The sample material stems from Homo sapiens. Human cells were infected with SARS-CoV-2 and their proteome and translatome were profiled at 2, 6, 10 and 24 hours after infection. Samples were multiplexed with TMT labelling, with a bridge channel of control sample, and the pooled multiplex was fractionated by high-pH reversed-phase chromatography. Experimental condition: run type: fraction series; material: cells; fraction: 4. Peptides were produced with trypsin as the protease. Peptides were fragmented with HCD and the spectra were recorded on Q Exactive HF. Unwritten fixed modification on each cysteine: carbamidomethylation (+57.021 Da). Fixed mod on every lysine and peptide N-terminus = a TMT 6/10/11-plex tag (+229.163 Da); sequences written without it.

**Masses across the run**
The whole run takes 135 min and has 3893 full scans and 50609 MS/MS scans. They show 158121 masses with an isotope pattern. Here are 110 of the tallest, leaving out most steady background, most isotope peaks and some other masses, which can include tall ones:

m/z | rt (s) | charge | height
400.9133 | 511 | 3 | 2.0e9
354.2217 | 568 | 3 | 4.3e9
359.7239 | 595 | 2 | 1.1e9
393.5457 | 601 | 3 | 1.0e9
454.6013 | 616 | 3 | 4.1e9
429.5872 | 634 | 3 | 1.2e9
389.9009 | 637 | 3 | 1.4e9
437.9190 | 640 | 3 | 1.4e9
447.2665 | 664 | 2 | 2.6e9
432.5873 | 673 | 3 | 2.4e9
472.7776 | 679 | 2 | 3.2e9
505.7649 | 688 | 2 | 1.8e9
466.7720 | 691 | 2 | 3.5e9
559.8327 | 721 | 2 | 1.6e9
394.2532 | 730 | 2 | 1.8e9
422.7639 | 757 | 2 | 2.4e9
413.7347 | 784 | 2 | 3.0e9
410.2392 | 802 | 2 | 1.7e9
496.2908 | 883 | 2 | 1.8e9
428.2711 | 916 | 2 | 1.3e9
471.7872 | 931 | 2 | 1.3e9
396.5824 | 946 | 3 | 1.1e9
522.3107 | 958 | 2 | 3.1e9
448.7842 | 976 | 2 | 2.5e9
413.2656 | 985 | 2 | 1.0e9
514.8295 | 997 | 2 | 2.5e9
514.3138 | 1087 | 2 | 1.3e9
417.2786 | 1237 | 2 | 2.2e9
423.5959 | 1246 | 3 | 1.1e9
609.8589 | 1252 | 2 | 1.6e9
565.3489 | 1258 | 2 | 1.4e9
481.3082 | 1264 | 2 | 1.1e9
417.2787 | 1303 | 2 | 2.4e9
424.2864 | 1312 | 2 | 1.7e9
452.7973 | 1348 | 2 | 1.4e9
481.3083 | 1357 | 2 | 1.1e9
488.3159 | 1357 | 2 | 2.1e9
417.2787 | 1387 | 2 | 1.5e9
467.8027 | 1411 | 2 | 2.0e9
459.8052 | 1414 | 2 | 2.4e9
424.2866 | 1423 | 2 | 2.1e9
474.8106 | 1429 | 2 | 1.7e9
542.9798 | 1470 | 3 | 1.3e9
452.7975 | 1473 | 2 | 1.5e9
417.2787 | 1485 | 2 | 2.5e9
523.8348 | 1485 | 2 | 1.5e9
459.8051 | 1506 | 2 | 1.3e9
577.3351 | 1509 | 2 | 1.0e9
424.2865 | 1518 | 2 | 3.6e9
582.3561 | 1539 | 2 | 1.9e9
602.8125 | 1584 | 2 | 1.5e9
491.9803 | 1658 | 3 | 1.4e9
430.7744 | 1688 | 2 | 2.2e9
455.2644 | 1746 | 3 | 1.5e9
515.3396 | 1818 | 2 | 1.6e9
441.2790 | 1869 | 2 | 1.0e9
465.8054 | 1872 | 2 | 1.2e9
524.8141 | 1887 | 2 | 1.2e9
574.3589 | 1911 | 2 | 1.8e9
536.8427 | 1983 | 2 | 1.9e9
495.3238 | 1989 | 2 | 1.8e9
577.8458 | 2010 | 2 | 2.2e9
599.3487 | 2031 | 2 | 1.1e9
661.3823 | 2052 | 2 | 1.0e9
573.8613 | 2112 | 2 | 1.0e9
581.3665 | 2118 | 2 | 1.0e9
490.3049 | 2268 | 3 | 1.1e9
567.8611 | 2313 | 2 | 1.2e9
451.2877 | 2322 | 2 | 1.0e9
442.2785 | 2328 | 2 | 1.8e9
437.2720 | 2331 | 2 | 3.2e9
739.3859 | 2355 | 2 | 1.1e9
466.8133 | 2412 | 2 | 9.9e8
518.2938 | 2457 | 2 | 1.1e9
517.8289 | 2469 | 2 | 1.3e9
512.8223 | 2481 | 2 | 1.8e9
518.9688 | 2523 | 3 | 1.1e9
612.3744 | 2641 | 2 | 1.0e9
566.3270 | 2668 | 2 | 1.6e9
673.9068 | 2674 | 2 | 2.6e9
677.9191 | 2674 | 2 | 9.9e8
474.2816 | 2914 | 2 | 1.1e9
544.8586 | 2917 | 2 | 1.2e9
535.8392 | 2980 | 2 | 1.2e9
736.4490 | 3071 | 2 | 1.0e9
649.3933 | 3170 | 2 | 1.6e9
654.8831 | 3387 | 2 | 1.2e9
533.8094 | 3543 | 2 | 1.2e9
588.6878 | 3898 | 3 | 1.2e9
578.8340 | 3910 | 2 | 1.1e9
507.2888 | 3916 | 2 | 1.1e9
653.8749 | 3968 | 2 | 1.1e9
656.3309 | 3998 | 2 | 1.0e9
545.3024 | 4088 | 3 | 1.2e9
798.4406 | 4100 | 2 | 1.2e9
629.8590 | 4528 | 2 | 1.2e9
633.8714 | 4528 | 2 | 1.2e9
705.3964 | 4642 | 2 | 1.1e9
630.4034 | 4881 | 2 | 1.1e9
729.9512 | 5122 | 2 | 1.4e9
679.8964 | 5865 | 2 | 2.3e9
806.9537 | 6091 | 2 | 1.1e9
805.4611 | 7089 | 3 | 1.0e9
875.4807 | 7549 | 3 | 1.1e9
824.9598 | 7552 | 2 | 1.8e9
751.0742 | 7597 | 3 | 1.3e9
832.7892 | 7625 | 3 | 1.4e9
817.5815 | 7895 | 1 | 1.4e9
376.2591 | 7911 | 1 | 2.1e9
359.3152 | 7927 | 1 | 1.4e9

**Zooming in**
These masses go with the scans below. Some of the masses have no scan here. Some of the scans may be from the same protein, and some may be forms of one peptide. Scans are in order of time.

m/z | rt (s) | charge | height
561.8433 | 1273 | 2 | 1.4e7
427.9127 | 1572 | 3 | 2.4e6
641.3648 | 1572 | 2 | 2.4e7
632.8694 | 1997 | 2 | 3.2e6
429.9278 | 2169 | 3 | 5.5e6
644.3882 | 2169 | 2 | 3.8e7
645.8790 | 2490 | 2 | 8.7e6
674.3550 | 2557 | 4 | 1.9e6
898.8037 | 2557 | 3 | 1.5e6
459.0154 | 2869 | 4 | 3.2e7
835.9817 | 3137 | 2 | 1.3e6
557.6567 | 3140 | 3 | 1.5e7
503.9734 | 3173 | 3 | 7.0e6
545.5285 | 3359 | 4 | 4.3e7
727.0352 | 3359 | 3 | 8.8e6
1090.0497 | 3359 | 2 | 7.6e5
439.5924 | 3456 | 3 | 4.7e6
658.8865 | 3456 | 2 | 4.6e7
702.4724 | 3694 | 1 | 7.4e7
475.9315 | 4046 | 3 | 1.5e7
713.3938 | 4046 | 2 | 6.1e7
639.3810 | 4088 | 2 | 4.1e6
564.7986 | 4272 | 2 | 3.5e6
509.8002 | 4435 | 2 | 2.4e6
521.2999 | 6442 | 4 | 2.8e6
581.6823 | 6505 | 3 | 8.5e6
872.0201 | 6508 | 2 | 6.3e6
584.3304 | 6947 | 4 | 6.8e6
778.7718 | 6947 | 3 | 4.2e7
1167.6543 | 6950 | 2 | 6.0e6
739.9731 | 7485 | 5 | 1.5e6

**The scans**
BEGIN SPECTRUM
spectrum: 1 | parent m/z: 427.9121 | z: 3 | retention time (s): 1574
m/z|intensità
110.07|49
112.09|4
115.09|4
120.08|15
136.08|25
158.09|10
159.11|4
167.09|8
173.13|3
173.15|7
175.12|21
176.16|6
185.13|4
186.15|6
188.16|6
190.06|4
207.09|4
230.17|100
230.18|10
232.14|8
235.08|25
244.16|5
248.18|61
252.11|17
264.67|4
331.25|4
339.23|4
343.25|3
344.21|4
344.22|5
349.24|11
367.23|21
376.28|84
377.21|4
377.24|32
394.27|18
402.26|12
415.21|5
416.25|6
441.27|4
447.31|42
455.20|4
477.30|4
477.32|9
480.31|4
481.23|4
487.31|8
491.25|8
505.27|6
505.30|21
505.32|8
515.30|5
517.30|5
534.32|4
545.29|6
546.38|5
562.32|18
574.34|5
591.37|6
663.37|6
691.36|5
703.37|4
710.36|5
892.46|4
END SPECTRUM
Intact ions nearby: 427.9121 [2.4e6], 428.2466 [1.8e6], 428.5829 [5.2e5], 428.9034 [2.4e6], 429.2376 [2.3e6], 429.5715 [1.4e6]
Candidate peptides:
1. FQGENTK: 98%
Fragment assignments: [(120.08, "immonium F"), (230.17, "tag ion"), (349.24, "a1"), (376.28, "y1"), (377.24, "b1"), (477.30, "a2"), (477.32, "y2"), (505.30, "b2"), (534.32, "a3"), (545.29, "b3-17"), (562.32, "b3"), (574.34, "y3-17"), (591.37, "y3"), (663.37, "a4"), (691.36, "b4")]

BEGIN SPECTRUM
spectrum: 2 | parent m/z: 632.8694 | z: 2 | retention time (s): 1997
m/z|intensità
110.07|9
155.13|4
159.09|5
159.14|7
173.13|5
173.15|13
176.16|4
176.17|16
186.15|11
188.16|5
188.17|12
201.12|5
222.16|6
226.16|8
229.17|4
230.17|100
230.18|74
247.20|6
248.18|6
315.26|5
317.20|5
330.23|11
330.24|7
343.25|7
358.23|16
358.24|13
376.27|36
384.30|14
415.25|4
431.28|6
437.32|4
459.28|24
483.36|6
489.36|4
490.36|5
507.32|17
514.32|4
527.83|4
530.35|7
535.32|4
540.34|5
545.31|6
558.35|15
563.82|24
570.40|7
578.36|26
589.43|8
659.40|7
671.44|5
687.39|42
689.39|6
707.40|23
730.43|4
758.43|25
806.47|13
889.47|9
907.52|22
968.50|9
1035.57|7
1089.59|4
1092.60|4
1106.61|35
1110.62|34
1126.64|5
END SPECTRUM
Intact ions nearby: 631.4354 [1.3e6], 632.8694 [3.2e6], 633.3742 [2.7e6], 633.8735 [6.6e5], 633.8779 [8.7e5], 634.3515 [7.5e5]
Candidate peptides:
1. QTVEAMK: 99%
Fragment assignments: [(230.17, "tag ion"), (330.23, "a1"), (358.23, "b1"), (376.27, "y1"), (431.28, "a2"), (459.28, "b2"), (507.32, "y2"), (530.35, "a3"), (540.34, "b3-18"), (558.35, "b3"), (578.36, "y3"), (659.40, "a4"), (687.39, "b4"), (689.39, "y4-18"), (707.40, "y4"), (730.43, "a5"), (758.43, "b5"), (806.47, "y5"), (889.47, "b6"), (907.52, "y6")]

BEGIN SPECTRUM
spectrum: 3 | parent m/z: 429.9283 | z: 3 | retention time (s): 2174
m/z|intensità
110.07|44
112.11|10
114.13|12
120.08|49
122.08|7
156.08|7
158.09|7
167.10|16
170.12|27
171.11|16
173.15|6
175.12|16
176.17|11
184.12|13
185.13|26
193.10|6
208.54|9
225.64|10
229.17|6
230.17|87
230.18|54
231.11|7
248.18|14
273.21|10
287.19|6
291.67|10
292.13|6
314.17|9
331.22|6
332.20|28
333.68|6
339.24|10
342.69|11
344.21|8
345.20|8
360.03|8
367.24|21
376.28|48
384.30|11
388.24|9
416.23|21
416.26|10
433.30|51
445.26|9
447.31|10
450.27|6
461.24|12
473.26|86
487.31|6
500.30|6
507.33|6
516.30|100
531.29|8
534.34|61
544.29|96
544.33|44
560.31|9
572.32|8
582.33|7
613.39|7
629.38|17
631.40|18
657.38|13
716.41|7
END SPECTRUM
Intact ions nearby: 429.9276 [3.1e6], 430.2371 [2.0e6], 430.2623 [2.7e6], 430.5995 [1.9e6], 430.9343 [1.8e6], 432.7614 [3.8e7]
Candidate peptides:
1. GEGALPTGK: 99%
Fragment assignments: [(230.17, "tag ion"), (287.19, "b1"), (376.28, "y1"), (388.24, "a2"), (416.23, "b2"), (433.30, "y2"), (445.26, "a3"), (473.26, "b3"), (516.30, "a4"), (534.34, "y3"), (544.29, "b4"), (613.39, "y4-18"), (629.38, "a5"), (631.40, "y4"), (657.38, "b5")]

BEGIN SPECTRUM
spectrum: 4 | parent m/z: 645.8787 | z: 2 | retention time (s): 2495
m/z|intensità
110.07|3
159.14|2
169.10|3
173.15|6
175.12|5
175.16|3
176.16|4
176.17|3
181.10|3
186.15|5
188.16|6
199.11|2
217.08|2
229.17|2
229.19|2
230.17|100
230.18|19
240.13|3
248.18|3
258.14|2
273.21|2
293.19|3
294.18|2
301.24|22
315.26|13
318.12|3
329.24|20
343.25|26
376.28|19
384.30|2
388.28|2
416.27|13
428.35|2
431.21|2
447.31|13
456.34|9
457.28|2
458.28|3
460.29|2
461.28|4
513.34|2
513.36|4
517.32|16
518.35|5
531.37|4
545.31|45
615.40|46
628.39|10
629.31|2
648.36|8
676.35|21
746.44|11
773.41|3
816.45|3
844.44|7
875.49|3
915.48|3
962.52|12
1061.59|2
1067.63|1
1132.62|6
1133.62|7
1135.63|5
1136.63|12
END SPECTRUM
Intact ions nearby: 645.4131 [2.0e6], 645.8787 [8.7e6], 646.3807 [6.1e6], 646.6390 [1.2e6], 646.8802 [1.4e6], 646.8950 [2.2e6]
Candidate peptides:
1. VSEMPAAK: 99%
Fragment assignments: [(169.10, "internal PA"), (217.08, "internal SE"), (230.17, "tag ion"), (240.13, "internal PAA"), (301.24, "a1"), (329.24, "b1"), (376.28, "y1"), (388.28, "a2"), (416.27, "b2"), (447.31, "y2"), (517.32, "a3"), (518.35, "y3"), (545.31, "b3"), (615.40, "y4"), (648.36, "a4"), (676.35, "b4"), (746.44, "y5"), (773.41, "b5"), (816.45, "a6"), (844.44, "b6"), (875.49, "y6"), (915.48, "b7"), (962.52, "y7")]

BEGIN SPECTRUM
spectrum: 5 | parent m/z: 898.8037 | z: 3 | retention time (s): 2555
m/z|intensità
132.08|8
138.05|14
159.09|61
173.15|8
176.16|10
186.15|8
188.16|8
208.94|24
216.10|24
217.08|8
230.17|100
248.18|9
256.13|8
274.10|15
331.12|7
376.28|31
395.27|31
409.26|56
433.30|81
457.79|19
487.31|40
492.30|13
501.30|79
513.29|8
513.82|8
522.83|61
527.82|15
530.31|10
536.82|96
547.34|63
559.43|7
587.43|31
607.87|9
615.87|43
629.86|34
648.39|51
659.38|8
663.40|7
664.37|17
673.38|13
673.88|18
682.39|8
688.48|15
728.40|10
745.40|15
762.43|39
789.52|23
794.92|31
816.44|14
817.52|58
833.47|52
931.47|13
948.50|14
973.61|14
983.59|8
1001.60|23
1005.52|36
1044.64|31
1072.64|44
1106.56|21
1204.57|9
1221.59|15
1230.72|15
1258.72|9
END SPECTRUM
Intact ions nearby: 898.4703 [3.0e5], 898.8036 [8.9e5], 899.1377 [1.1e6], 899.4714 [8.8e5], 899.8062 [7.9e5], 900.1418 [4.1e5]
Candidate peptides:
1. KTEPSAWSQDTGDANTNGK: 99%
Fragment assignments: [(159.09, "immonium W"), (216.10, "internal SQ"), (217.08, "internal DT"), (230.17, "tag ion"), (256.13, "internal PSA"), (274.10, "internal DTG"), (331.12, "internal SQD"), (376.28, "y1"), (409.26, "b3(2+)"), (433.30, "y2"), (457.79, "b4(2+)"), (492.30, "b5-18(2+)"), (501.30, "b5(2+)"), (527.82, "b6-18(2+)"), (530.31, "y3-17"), (536.82, "b6(2+)"), (547.34, "y3"), (559.43, "a1"), (587.43, "b1"), (629.86, "b7(2+)"), (648.39, "y4"), (664.37, "b8-18(2+)"), (673.38, "b8(2+)"), (673.88, "b8(2+)+i"), (688.48, "b2"), (728.40, "b9-18(2+)"), (745.40, "y5-17"), (762.43, "y5"), (789.52, "a3"), (794.92, "b10(2+)"), (816.44, "y6-17"), (817.52, "b3"), (833.47, "y6"), (931.47, "b13(2+)"), (948.50, "y7"), (973.61, "a5"), (983.59, "b5-18"), (1001.60, "b5"), (1005.52, "y8"), (1044.64, "a6"), (1072.64, "b6"), (1106.56, "y9"), (1204.57, "y10-17"), (1221.59, "y10"), (1230.72, "a7"), (1258.72, "b7")]

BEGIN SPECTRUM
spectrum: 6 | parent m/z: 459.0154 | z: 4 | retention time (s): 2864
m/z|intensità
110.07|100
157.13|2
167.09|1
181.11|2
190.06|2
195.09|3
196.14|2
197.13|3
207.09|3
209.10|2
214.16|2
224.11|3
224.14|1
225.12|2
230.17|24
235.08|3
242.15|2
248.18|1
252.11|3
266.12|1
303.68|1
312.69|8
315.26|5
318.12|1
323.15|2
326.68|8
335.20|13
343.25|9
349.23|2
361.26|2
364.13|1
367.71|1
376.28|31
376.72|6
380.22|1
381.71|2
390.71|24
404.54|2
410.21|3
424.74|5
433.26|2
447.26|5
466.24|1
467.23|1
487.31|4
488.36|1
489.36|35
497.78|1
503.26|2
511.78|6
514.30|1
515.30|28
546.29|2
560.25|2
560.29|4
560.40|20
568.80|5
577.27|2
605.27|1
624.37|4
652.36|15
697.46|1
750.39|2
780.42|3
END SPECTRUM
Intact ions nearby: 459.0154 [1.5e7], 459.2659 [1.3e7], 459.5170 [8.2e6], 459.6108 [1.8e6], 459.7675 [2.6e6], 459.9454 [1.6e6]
Candidate peptides:
1. LN(+0.98)GHQLENHALK: 95%
Fragment assignments: [(110.07, "immonium H"), (167.09, "internal GH-28"), (181.11, "internal HA-28"), (195.09, "internal GH"), (209.10, "internal HA"), (214.16, "internal QL-28"), (224.11, "internal NH-28"), (230.17, "tag ion"), (242.15, "internal QL"), (252.11, "internal NH"), (266.12, "internal HQ"), (315.26, "a1"), (323.15, "internal GHQ"), (326.68, "b4(2+)"), (343.25, "b1"), (349.23, "y4(2+)"), (376.28, "y1"), (381.71, "b5-18(2+)"), (390.71, "b5(2+)"), (447.26, "b6(2+)"), (487.31, "a3"), (489.36, "y2"), (503.26, "b7-17(2+)"), (511.78, "b7(2+)"), (515.30, "b3"), (560.29, "b8-17(2+)"), (560.40, "y3"), (568.80, "b8(2+)"), (624.37, "a4"), (652.36, "b4"), (697.46, "y4"), (780.42, "b5")]

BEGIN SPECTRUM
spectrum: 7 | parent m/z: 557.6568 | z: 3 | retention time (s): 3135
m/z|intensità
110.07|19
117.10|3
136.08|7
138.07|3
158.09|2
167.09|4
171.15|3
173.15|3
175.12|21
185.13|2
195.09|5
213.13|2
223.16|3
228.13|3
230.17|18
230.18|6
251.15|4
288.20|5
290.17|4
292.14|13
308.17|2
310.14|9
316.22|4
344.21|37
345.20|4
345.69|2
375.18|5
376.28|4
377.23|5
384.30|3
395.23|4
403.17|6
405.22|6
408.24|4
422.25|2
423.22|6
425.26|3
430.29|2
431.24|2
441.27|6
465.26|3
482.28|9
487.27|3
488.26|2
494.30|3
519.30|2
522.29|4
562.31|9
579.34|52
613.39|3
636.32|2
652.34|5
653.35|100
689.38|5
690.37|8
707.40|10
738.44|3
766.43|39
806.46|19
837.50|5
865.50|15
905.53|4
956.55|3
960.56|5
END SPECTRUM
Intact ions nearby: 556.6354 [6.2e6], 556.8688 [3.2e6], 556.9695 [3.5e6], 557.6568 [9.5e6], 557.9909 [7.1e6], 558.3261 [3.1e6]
Candidate peptides:
1. NPPDIVVQPGHIR: 99%
Fragment assignments: [(110.07, "immonium H"), (158.09, "y1-17"), (167.09, "internal GH-28"), (175.12, "y1"), (195.09, "internal GH"), (213.13, "y3(2+)"), (223.16, "internal HI-28"), (228.13, "internal VQ"), (230.17, "tag ion"), (251.15, "internal HI"), (288.20, "y2"), (290.17, "y5(2+)"), (292.14, "internal PGH"), (308.17, "internal GHI"), (310.14, "internal PPD"), (316.22, "a1"), (344.21, "b1"), (345.69, "y6-17(2+)"), (405.22, "internal PGHI"), (408.24, "y3-17"), (423.22, "internal PPDI"), (425.26, "y3"), (441.27, "b2"), (465.26, "y4-17"), (482.28, "y4"), (522.29, "internal PPDIV"), (562.31, "y5-17"), (579.34, "y5"), (636.32, "b4-17"), (653.35, "b4"), (690.37, "y6-17"), (707.40, "y6"), (738.44, "a5"), (766.43, "b5"), (806.46, "y7"), (837.50, "a6"), (865.50, "b6"), (905.53, "y8")]

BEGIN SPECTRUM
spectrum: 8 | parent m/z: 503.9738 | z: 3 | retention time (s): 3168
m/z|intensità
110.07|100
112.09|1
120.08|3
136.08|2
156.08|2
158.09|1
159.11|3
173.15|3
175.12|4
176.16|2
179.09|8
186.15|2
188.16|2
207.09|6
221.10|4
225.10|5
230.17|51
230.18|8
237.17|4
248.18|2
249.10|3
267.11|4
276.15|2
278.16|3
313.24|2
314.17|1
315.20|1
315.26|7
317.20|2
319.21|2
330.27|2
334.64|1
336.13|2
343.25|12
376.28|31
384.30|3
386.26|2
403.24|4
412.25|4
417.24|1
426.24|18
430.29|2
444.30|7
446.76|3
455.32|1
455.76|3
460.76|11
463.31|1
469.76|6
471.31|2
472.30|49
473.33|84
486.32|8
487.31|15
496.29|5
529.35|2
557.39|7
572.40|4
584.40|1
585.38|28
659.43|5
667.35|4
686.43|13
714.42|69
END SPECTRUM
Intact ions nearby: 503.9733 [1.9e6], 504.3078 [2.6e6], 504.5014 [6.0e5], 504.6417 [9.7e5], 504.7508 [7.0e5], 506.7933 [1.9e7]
Candidate peptides:
1. LEIEHSVPK: 99%
Fragment assignments: [(110.07, "immonium H"), (207.09, "internal HS-18"), (225.10, "internal HS"), (230.17, "tag ion"), (237.17, "y2(2+)"), (249.10, "internal EH-18"), (267.11, "internal EH"), (315.26, "a1"), (343.25, "b1"), (376.28, "y1"), (417.24, "b5-18(2+)"), (426.24, "b5(2+)"), (444.30, "a2"), (455.32, "y2-18"), (460.76, "b6-18(2+)"), (469.76, "b6(2+)"), (472.30, "b2"), (473.33, "y2"), (557.39, "a3"), (572.40, "y3"), (585.38, "b3"), (659.43, "y4"), (686.43, "a4"), (714.42, "b4")]

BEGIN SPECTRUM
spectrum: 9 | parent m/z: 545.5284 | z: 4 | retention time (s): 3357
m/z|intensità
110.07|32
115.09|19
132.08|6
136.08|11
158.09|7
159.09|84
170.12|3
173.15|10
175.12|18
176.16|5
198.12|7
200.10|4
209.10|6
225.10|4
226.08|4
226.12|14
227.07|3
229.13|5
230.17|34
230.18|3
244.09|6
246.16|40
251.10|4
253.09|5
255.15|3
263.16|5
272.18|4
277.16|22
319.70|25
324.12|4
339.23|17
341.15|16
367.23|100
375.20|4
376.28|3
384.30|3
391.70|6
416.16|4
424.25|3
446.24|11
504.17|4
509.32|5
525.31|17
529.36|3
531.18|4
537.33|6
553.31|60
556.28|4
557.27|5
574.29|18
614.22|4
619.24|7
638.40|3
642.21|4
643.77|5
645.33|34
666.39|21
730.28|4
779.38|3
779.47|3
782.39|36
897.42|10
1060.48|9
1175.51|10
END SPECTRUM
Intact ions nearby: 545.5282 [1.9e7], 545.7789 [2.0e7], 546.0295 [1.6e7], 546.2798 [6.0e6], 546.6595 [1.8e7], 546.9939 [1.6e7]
Candidate peptides:
1. HWILPQDYDHAQAEAR: 99%
Fragment assignments: [(110.07, "immonium H"), (136.08, "immonium Y"), (158.09, "y1-17"), (159.09, "immonium W"), (175.12, "y1"), (198.12, "internal PQ-28"), (200.10, "internal AQ"), (209.10, "internal HA"), (225.10, "internal DH-28"), (226.12, "internal PQ"), (229.13, "y2-17"), (230.17, "tag ion"), (244.09, "internal QD"), (246.16, "y2"), (253.09, "internal DH"), (277.16, "b2(2+)"), (339.23, "a1"), (341.15, "internal PQD"), (367.23, "b1"), (375.20, "y3"), (391.70, "y7(2+)"), (416.16, "internal YDH"), (446.24, "y4"), (525.31, "a2"), (531.18, "internal DYDH"), (553.31, "b2"), (556.28, "y5-18"), (557.27, "y5-17"), (574.29, "y5"), (619.24, "internal PQDYD"), (638.40, "a3"), (643.77, "y11-17(2+)"), (645.33, "y6"), (666.39, "b3"), (779.47, "b4"), (782.39, "y7"), (897.42, "y8"), (1060.48, "y9"), (1175.51, "y10")]

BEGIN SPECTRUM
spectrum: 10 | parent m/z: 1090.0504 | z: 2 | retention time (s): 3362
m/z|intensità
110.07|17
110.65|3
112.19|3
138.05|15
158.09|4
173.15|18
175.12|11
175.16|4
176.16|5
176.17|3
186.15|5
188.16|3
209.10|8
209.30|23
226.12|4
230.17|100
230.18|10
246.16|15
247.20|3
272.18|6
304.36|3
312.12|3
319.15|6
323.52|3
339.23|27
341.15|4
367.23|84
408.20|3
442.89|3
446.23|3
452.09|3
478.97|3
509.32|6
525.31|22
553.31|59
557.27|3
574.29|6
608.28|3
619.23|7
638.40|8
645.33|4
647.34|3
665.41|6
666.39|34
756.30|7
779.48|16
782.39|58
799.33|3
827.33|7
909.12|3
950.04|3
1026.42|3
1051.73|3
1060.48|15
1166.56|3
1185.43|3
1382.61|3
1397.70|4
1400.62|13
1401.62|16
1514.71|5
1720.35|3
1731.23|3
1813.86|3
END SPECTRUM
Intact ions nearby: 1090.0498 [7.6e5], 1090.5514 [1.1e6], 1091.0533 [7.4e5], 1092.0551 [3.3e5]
Same neutral mass as scan 9, at another charge and at about the same time. The peaks in common include scan 9's b4, y1, y2, y4, y5, y6, y7 and y9.
Candidate peptides:
1. HWILPQDYDHAQAEAR: 99%
Fragment assignments: [(110.07, "immonium H"), (158.09, "y1-17"), (175.12, "y1"), (209.10, "internal HA"), (226.12, "internal PQ"), (230.17, "tag ion"), (246.16, "y2"), (339.23, "a1"), (341.15, "internal PQD"), (367.23, "b1"), (408.20, "internal HAQA"), (446.23, "y4"), (525.31, "a2"), (553.31, "b2"), (557.27, "y5-17"), (574.29, "y5"), (619.23, "internal PQDYD"), (638.40, "a3"), (645.33, "y6"), (666.39, "b3"), (756.30, "internal PQDYDH"), (779.48, "b4"), (782.39, "y7"), (1060.48, "y9"), (1382.61, "y12-18"), (1397.70, "b9"), (1400.62, "y12"), (1401.62, "y12+i")]

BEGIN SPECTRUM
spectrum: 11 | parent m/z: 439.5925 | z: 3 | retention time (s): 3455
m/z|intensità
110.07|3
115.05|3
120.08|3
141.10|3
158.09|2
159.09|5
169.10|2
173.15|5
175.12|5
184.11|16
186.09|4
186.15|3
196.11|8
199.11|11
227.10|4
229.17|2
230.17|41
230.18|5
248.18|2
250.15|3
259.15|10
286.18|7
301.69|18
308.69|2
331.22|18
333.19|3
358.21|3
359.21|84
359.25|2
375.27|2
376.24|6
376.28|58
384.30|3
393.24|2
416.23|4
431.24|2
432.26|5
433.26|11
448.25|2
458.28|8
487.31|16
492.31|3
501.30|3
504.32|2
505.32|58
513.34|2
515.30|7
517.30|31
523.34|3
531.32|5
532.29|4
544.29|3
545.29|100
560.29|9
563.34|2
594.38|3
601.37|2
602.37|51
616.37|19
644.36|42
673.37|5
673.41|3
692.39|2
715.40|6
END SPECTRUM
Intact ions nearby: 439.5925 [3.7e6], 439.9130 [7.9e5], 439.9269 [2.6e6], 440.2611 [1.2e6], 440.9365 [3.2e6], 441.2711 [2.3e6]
Candidate peptides:
1. EWVAPEK: 99%
Fragment assignments: [(141.10, "internal AP-28"), (159.09, "immonium W"), (169.10, "internal AP"), (199.11, "internal PE-28"), (227.10, "internal PE"), (230.17, "tag ion"), (301.69, "y3(2+)"), (331.22, "a1"), (359.21, "b1"), (359.25, "y1-17"), (376.28, "y1"), (487.31, "y2-18"), (505.32, "y2"), (517.30, "a2"), (545.29, "b2"), (602.37, "y3"), (616.37, "a3"), (644.36, "b3"), (673.41, "y4"), (715.40, "b4")]

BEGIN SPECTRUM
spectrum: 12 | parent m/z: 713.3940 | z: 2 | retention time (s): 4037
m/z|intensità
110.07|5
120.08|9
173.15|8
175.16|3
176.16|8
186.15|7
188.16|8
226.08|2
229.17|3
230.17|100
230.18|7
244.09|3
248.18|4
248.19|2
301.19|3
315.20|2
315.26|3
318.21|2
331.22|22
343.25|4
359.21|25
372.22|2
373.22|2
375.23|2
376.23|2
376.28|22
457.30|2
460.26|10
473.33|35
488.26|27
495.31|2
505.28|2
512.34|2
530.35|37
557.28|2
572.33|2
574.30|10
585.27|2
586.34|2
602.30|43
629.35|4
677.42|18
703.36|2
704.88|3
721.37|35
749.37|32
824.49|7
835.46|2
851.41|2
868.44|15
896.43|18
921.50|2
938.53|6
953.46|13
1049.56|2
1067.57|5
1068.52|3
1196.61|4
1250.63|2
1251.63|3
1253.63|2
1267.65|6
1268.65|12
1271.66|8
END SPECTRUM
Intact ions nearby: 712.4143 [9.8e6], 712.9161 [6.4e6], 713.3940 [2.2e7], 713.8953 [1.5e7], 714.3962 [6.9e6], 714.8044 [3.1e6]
Candidate peptides:
1. EENFFGPK: 99%
Fragment assignments: [(120.08, "immonium F"), (226.08, "internal EN-18"), (230.17, "tag ion"), (244.09, "internal EN"), (331.22, "a1"), (359.21, "b1"), (376.28, "y1"), (460.26, "a2"), (473.33, "y2"), (488.26, "b2"), (512.34, "y3-18"), (530.35, "y3"), (574.30, "a3"), (585.27, "b3-17"), (602.30, "b3"), (677.42, "y4"), (704.88, "precursor-17(2+)"), (721.37, "a4"), (749.37, "b4"), (824.49, "y5"), (868.44, "a5"), (896.43, "b5"), (921.50, "y6-17"), (938.53, "y6"), (953.46, "b6"), (1049.56, "y7-18"), (1067.57, "y7")]

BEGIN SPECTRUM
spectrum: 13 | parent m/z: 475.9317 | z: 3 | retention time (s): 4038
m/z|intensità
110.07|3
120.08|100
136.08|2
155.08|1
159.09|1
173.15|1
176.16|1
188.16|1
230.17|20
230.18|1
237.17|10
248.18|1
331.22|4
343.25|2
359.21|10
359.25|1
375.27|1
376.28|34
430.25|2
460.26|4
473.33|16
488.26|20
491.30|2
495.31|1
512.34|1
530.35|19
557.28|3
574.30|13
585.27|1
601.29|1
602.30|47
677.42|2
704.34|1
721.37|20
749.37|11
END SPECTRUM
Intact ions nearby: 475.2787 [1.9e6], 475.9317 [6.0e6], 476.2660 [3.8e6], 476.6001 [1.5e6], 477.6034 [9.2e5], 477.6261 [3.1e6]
The same neutral mass as scan 12, in a different charge state and at about the same time. The peaks in common include that scan's b1, b2, b3, b4, y1, y2, y3 and y4.
Candidate peptides:
1. EENFFGPK: 99%
Fragment assignments: [(120.08, "immonium F"), (155.08, "internal GP"), (230.17, "tag ion"), (237.17, "y2(2+)"), (331.22, "a1"), (359.21, "b1"), (359.25, "y1-17"), (376.28, "y1"), (460.26, "a2"), (473.33, "y2"), (488.26, "b2"), (512.34, "y3-18"), (530.35, "y3"), (574.30, "a3"), (585.27, "b3-17"), (602.30, "b3"), (677.42, "y4"), (721.37, "a4"), (749.37, "b4")]

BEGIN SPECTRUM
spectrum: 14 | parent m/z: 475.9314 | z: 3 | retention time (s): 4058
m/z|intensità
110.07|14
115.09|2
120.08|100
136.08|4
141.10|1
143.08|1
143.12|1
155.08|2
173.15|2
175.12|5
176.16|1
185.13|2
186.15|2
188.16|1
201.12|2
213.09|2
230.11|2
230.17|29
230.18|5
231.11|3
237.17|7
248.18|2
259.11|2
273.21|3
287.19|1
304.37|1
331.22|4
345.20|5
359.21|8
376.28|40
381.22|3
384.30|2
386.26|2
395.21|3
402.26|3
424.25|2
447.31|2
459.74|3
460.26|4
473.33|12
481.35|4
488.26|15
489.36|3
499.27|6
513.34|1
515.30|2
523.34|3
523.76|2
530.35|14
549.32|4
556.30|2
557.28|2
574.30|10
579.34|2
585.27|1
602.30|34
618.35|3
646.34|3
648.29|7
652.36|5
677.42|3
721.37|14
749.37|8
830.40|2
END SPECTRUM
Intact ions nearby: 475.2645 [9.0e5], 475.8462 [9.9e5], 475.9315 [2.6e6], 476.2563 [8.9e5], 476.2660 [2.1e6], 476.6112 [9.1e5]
Same precursor as scan 13 and at about the same time. Recurring here: that scan's b2, b3, b4, y1, y2, y2(2+), y3 and y4.
Candidate peptides:
1. EENFFGPK: 99%
Fragment assignments: [(120.08, "immonium F"), (155.08, "internal GP"), (230.17, "tag ion"), (237.17, "y2(2+)"), (331.22, "a1"), (359.21, "b1"), (376.28, "y1"), (460.26, "a2"), (473.33, "y2"), (488.26, "b2"), (530.35, "y3"), (574.30, "a3"), (585.27, "b3-17"), (602.30, "b3"), (677.42, "y4"), (721.37, "a4"), (749.37, "b4")]

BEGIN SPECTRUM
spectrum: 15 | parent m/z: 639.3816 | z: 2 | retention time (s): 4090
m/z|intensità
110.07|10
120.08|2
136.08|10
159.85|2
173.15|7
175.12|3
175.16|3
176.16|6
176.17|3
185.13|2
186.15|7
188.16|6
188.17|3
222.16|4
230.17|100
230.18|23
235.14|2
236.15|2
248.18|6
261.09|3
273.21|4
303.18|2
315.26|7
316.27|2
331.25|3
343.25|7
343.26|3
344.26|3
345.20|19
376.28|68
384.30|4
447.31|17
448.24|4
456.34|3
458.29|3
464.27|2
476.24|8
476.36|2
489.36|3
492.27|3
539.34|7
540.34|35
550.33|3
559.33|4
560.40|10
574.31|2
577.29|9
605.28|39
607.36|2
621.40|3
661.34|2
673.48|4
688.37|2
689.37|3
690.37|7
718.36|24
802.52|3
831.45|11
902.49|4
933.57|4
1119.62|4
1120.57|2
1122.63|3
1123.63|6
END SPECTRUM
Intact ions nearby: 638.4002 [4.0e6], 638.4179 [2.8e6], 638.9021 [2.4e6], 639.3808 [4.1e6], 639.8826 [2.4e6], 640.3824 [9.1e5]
Candidate peptides:
1. DMEIIAK: 99%
Fragment assignments: [(185.13, "internal IA"), (230.17, "tag ion"), (261.09, "internal ME"), (345.20, "b1"), (376.28, "y1"), (447.31, "y2"), (448.24, "a2"), (476.24, "b2"), (560.40, "y3"), (577.29, "a3"), (605.28, "b3"), (673.48, "y4"), (690.37, "a4"), (718.36, "b4"), (802.52, "y5"), (831.45, "b5"), (902.49, "b6"), (933.57, "y6")]

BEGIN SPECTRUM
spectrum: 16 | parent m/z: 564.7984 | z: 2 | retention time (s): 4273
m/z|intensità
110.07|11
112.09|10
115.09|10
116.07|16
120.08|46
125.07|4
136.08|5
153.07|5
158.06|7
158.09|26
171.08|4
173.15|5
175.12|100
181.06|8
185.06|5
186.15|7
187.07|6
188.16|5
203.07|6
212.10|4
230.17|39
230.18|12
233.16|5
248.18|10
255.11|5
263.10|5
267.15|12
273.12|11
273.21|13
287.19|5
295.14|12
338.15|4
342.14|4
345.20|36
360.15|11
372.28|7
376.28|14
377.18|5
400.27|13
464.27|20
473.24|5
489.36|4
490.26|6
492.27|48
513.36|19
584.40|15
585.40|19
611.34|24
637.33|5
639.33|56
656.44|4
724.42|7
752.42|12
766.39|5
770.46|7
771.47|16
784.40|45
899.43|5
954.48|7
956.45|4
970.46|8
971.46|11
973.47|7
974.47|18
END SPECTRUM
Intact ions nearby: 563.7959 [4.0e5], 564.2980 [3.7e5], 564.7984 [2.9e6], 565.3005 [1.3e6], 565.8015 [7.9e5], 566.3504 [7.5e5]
Candidate peptides:
1. DFFLSDR: 99%
Fragment assignments: [(112.09, "immonium R-17"), (120.08, "immonium F"), (158.09, "y1-17"), (175.12, "y1"), (185.06, "internal SD-18"), (203.07, "internal SD"), (230.17, "tag ion"), (267.15, "internal FF-28"), (273.12, "y2-17"), (295.14, "internal FF"), (345.20, "b1"), (360.15, "y3-17"), (377.18, "y3"), (464.27, "a2"), (473.24, "y4-17"), (490.26, "y4"), (492.27, "b2"), (611.34, "a3"), (637.33, "y5"), (639.33, "b3"), (724.42, "a4"), (752.42, "b4"), (766.39, "y6-18"), (784.40, "y6"), (954.48, "b6")]

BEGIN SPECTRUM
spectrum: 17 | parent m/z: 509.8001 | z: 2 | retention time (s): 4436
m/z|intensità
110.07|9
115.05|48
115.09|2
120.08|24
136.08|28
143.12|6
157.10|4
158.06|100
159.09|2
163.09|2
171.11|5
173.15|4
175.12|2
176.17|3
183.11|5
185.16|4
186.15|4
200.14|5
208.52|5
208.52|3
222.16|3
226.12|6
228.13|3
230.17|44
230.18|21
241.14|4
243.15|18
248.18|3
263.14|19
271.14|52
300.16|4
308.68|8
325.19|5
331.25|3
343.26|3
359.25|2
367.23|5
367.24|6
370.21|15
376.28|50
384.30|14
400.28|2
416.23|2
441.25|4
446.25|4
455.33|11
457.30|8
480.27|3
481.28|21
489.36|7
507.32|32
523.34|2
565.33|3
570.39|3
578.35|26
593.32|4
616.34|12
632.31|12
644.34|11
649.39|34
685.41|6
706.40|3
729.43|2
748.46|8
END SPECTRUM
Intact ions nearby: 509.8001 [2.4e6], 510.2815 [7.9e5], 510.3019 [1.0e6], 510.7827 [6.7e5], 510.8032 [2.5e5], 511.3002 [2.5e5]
Candidate peptides: no confident match

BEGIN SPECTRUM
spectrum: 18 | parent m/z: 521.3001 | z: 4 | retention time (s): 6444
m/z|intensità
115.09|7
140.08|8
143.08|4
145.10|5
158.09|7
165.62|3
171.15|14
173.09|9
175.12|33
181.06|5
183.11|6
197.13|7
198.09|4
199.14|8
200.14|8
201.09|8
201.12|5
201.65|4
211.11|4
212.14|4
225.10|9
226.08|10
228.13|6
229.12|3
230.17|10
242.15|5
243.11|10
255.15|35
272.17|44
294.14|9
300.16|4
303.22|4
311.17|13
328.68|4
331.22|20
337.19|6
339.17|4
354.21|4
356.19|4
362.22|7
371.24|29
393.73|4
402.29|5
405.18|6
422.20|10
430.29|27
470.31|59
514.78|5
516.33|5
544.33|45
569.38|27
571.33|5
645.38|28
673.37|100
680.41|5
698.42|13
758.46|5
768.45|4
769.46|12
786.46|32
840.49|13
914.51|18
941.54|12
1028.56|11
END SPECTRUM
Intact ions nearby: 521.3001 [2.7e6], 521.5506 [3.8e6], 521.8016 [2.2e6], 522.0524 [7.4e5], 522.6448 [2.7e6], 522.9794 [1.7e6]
Candidate peptides:
1. TVNELQNLTAAEVVVPR: 99%
Fragment assignments: [(115.09, "internal AA-28"), (143.08, "internal AA"), (145.10, "internal TA-28"), (158.09, "y1-17"), (171.15, "internal VV-28"), (173.09, "internal TA"), (175.12, "y1"), (197.13, "internal VP"), (199.14, "internal VV"), (200.14, "internal NL-28"), (201.09, "internal AE"), (201.12, "internal EV-28"), (211.11, "internal EV-18"), (228.13, "internal NL"), (229.12, "internal EV"), (230.17, "tag ion"), (242.15, "internal LQ"), (243.11, "internal QN"), (255.15, "y2-17"), (272.17, "y2"), (300.16, "internal AEV"), (303.22, "a1"), (331.22, "b1"), (354.21, "y3-17"), (356.19, "internal LQN"), (371.24, "y3"), (402.29, "a2"), (430.29, "b2"), (470.31, "y4"), (516.33, "a3"), (544.33, "b3"), (569.38, "y5"), (645.38, "a4"), (673.37, "b4"), (680.41, "y6-18"), (698.42, "y6"), (758.46, "a5"), (768.45, "b5-18"), (769.46, "y7"), (786.46, "b5"), (840.49, "y8"), (914.51, "b6"), (941.54, "y9"), (1028.56, "b7")]

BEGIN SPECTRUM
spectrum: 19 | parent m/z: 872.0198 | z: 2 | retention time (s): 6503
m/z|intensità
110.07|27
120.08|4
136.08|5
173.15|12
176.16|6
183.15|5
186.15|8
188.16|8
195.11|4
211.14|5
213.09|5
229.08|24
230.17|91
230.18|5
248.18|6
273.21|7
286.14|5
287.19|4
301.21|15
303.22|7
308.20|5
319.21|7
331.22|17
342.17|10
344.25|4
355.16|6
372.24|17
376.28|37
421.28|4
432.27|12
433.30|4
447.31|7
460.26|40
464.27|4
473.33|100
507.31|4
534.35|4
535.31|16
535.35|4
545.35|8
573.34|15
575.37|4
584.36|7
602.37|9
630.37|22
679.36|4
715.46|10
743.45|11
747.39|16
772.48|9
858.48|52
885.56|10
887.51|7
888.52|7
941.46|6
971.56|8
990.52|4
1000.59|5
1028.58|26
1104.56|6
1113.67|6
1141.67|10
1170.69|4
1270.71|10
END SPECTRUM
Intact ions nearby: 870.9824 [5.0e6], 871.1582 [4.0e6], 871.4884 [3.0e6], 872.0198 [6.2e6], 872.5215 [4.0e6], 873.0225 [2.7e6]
Candidate peptides:
1. TELGLDLGLEPK: 99%
Fragment assignments: [(230.17, "tag ion"), (286.14, "internal GLD"), (303.22, "a1"), (331.22, "b1"), (376.28, "y1"), (432.27, "a2"), (460.26, "b2"), (473.33, "y2"), (545.35, "a3"), (573.34, "b3"), (584.36, "y3-18"), (602.37, "y3"), (630.37, "b4"), (715.46, "y4"), (743.45, "b5"), (772.48, "y5"), (858.48, "b6"), (885.56, "y6"), (971.56, "b7"), (1000.59, "y7"), (1028.58, "b8"), (1113.67, "y8"), (1141.67, "b9"), (1170.69, "y9"), (1270.71, "b10")]
Likely interfering peptide: AAYPDLENPPLLVTPSQQAK (3+, m/z 870.82): b2 372.24, y2 447.31, b3 535.31, y3 575.37, b5 747.39, y6 887.51

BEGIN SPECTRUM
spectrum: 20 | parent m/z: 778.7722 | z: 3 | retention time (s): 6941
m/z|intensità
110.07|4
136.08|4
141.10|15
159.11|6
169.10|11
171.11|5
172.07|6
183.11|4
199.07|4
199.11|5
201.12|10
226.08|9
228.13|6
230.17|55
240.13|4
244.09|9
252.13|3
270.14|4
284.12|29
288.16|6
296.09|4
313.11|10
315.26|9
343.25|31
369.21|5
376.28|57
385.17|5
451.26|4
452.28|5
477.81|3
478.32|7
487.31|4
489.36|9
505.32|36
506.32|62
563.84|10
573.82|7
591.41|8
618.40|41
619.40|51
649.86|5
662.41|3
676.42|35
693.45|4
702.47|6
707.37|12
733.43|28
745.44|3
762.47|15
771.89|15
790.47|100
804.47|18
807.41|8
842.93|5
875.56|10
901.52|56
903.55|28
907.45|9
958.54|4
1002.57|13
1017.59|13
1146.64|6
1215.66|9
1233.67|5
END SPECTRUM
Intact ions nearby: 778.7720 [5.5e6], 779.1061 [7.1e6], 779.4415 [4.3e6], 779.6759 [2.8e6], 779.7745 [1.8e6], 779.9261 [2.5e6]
Candidate peptides:
1. LYIGNLNESVTPADLEK: 99%
Fragment assignments: [(136.08, "immonium Y"), (141.10, "internal PA-28"), (169.10, "internal PA"), (171.11, "internal IG"), (172.07, "internal GN"), (183.11, "internal VT-18"), (199.11, "internal TP"), (201.12, "internal VT"), (226.08, "internal NE-18"), (228.13, "internal NL"), (230.17, "tag ion"), (244.09, "internal NE"), (252.13, "internal TPA-18"), (270.14, "internal TPA"), (284.12, "internal PAD"), (288.16, "internal SVT"), (315.26, "a1"), (343.25, "b1"), (369.21, "internal VTPA"), (376.28, "y1"), (385.17, "internal TPAD"), (451.26, "y6(2+)"), (478.32, "a2"), (487.31, "y2-18"), (505.32, "y2"), (506.32, "b2"), (591.41, "a3"), (618.40, "y3"), (619.40, "b3"), (676.42, "b4"), (707.37, "y11-18(2+)"), (733.43, "y4"), (762.47, "a5"), (790.47, "b5"), (804.47, "y5"), (875.56, "a6"), (901.52, "y6"), (903.55, "b6"), (1002.57, "y7"), (1017.59, "b7"), (1146.64, "b8"), (1215.66, "b9-18"), (1233.67, "b9")]

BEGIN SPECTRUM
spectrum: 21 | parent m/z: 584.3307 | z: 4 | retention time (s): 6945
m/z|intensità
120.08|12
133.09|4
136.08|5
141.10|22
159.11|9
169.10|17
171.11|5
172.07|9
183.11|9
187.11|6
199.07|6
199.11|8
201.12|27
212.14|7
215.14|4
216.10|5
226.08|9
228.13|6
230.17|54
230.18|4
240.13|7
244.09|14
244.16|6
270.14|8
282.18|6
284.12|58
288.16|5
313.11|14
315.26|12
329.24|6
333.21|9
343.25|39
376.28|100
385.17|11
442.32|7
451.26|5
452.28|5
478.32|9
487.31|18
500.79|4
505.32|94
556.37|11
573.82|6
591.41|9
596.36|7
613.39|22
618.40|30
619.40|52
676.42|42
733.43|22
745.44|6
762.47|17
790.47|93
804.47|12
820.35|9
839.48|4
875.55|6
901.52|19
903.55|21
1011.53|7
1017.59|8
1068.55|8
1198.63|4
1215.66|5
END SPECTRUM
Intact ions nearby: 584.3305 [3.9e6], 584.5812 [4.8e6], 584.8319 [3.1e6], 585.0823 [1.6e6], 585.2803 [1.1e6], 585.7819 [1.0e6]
The same neutral mass as scan 20, in a different charge state and at about the same time. The peaks in common include that scan's b7, y1, y2, y3, y4, y5, y6 and y6(2+).
Candidate peptides:
1. LYIGNLNESVTPADLEK: 99%
Fragment assignments: [(136.08, "immonium Y"), (141.10, "internal PA-28"), (159.11, "internal SV-28"), (169.10, "internal PA"), (171.11, "internal IG"), (172.07, "internal GN"), (183.11, "internal VT-18"), (187.11, "internal SV"), (199.11, "internal TP"), (201.12, "internal VT"), (216.10, "internal NE-28"), (226.08, "internal NE-18"), (228.13, "internal NL"), (230.17, "tag ion"), (244.09, "internal NE"), (244.16, "y2-18(2+)"), (270.14, "internal TPA"), (284.12, "internal PAD"), (288.16, "internal SVT"), (315.26, "a1"), (343.25, "b1"), (376.28, "y1"), (385.17, "internal TPAD"), (451.26, "y6(2+)"), (478.32, "a2"), (487.31, "y2-18"), (505.32, "y2"), (591.41, "a3"), (618.40, "y3"), (619.40, "b3"), (676.42, "b4"), (733.43, "y4"), (762.47, "a5"), (790.47, "b5"), (804.47, "y5"), (875.55, "a6"), (901.52, "y6"), (903.55, "b6"), (1017.59, "b7"), (1215.66, "b9-18")]

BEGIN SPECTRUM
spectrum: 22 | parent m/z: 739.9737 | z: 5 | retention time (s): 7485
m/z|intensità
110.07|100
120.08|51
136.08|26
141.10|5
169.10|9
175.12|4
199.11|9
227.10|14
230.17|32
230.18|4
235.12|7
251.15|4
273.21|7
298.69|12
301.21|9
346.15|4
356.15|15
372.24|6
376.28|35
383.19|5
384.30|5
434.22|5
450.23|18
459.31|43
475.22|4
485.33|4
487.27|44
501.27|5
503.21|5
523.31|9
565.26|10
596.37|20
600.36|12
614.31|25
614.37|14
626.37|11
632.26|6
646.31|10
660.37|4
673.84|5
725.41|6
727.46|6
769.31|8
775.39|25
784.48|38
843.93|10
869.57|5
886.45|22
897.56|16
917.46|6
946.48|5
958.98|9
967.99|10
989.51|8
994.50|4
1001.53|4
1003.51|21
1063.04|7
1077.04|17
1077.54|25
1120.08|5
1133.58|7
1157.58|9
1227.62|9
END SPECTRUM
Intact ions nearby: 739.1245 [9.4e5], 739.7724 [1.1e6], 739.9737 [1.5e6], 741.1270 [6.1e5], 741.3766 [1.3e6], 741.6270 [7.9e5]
Candidate peptides:
1. AADLNGDLTATREEFTAFLHPEEFEHM(+15.99)K as its M+2 isotope: 99%
Fragment assignments: [(110.07, "immonium H"), (120.08, "immonium F"), (199.11, "internal PE-28"), (227.10, "internal PE"), (230.17, "tag ion"), (235.12, "internal HP"), (251.15, "internal LH"), (273.21, "a1"), (301.21, "b1"), (356.15, "internal PEE"), (372.24, "b2"), (376.28, "y1"), (459.31, "y2-64"), (487.27, "b3"), (503.21, "internal PEEF"), (523.31, "y2"), (596.37, "y3-64"), (600.36, "b4"), (614.31, "y8-64(2+)"), (632.26, "internal PEEFE"), (646.31, "y8(2+)"), (660.37, "y3"), (725.41, "y4-64"), (769.31, "internal PEEFEH"), (843.93, "b14(2+)"), (886.45, "b7"), (917.46, "b15(2+)"), (958.98, "b16-18(2+)"), (967.99, "b16(2+)"), (994.50, "b17-18(2+)"), (1001.53, "y6-64"), (1003.51, "b17(2+)"), (1077.04, "b18(2+)"), (1077.54, "b18(2+)+i"), (1133.58, "b19(2+)"), (1227.62, "y8-64")]

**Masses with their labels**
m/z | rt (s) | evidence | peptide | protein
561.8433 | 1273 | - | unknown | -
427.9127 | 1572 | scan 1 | FQGENTK | CCDC124
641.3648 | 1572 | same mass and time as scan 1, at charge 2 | FQGENTK | CCDC124
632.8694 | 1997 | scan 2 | QTVEAMK | ITIH2
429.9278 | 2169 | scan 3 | GEGALPTGK | MTDH
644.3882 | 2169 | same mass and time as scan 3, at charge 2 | GEGALPTGK | MTDH
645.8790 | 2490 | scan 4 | VSEMPAAK | GTF2F1
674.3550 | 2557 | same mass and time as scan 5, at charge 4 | KTEPSAWSQDTGDANTNGK | MTDH
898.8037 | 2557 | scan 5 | KTEPSAWSQDTGDANTNGK | MTDH
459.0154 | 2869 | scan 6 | LN(+0.98)GHQLENHALK | IGF2BP1
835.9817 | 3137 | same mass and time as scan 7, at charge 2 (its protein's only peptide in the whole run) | NPPDIVVQPGHIR | MPZL1 (rests on one peptide)
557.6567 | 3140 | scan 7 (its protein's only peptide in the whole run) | NPPDIVVQPGHIR | MPZL1 (rests on one peptide)
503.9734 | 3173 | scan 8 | LEIEHSVPK | IGF2BP1
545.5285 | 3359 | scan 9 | HWILPQDYDHAQAEAR | RCN1
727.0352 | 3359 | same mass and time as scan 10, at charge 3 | HWILPQDYDHAQAEAR | RCN1
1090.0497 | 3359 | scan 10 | HWILPQDYDHAQAEAR | RCN1
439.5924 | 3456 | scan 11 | EWVAPEK | PRMT5
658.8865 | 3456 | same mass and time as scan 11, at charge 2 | EWVAPEK | PRMT5
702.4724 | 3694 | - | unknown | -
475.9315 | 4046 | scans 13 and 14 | EENFFGPK | IGF2BP1
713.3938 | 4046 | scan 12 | EENFFGPK | IGF2BP1
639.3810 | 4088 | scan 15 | DMEIIAK | USP22
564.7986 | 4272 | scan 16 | DFFLSDR | USP22 (or a close relative)
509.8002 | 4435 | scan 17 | unknown | -
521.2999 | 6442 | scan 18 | TVNELQNLTAAEVVVPR | IGF2BP1
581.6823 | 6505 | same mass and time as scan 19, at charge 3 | TELGLDLGLEPK | MTDH
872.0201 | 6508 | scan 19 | TELGLDLGLEPK | MTDH
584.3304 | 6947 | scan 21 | LYIGNLNESVTPADLEK | IGF2BP1
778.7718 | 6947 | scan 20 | LYIGNLNESVTPADLEK | IGF2BP1
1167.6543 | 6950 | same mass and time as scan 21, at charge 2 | LYIGNLNESVTPADLEK | IGF2BP1
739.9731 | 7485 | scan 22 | AADLNGDLTATREEFTAFLHPEEFEHM(+15.99)K as its M+2 isotope | RCN1

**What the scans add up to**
- Scans 3, 5 and 19: 3 peptides of Protein LYRIC (MTDH, Q86UE4). These scans cover residues 34-45, 316-334 and 433-441 of its 582 residues.
- Scans 6, 8, 12, 13, 14, 18, 20 and 21: 5 peptides of Insulin-like growth factor 2 mRNA-binding protein 1 (IGF2BP1, Q9NZI8). These scans cover residues 4-20, 68-76, 139-150, 476-483 and 509-525 of its 577 residues.
- Scans 9, 10 and 22: 2 peptides of Reticulocalbin-1 (RCN1, Q15293). These scans cover residues 177-204 and 271-286 of its 331 residues.
- Scans 15 and 16: 2 peptides of Ubiquitin carboxyl-terminal hydrolase 22 (USP22, Q9UPT9). These scans cover residues 123-129 and 202-208 of its 525 residues. 1 of the peptides could also come from a close relative.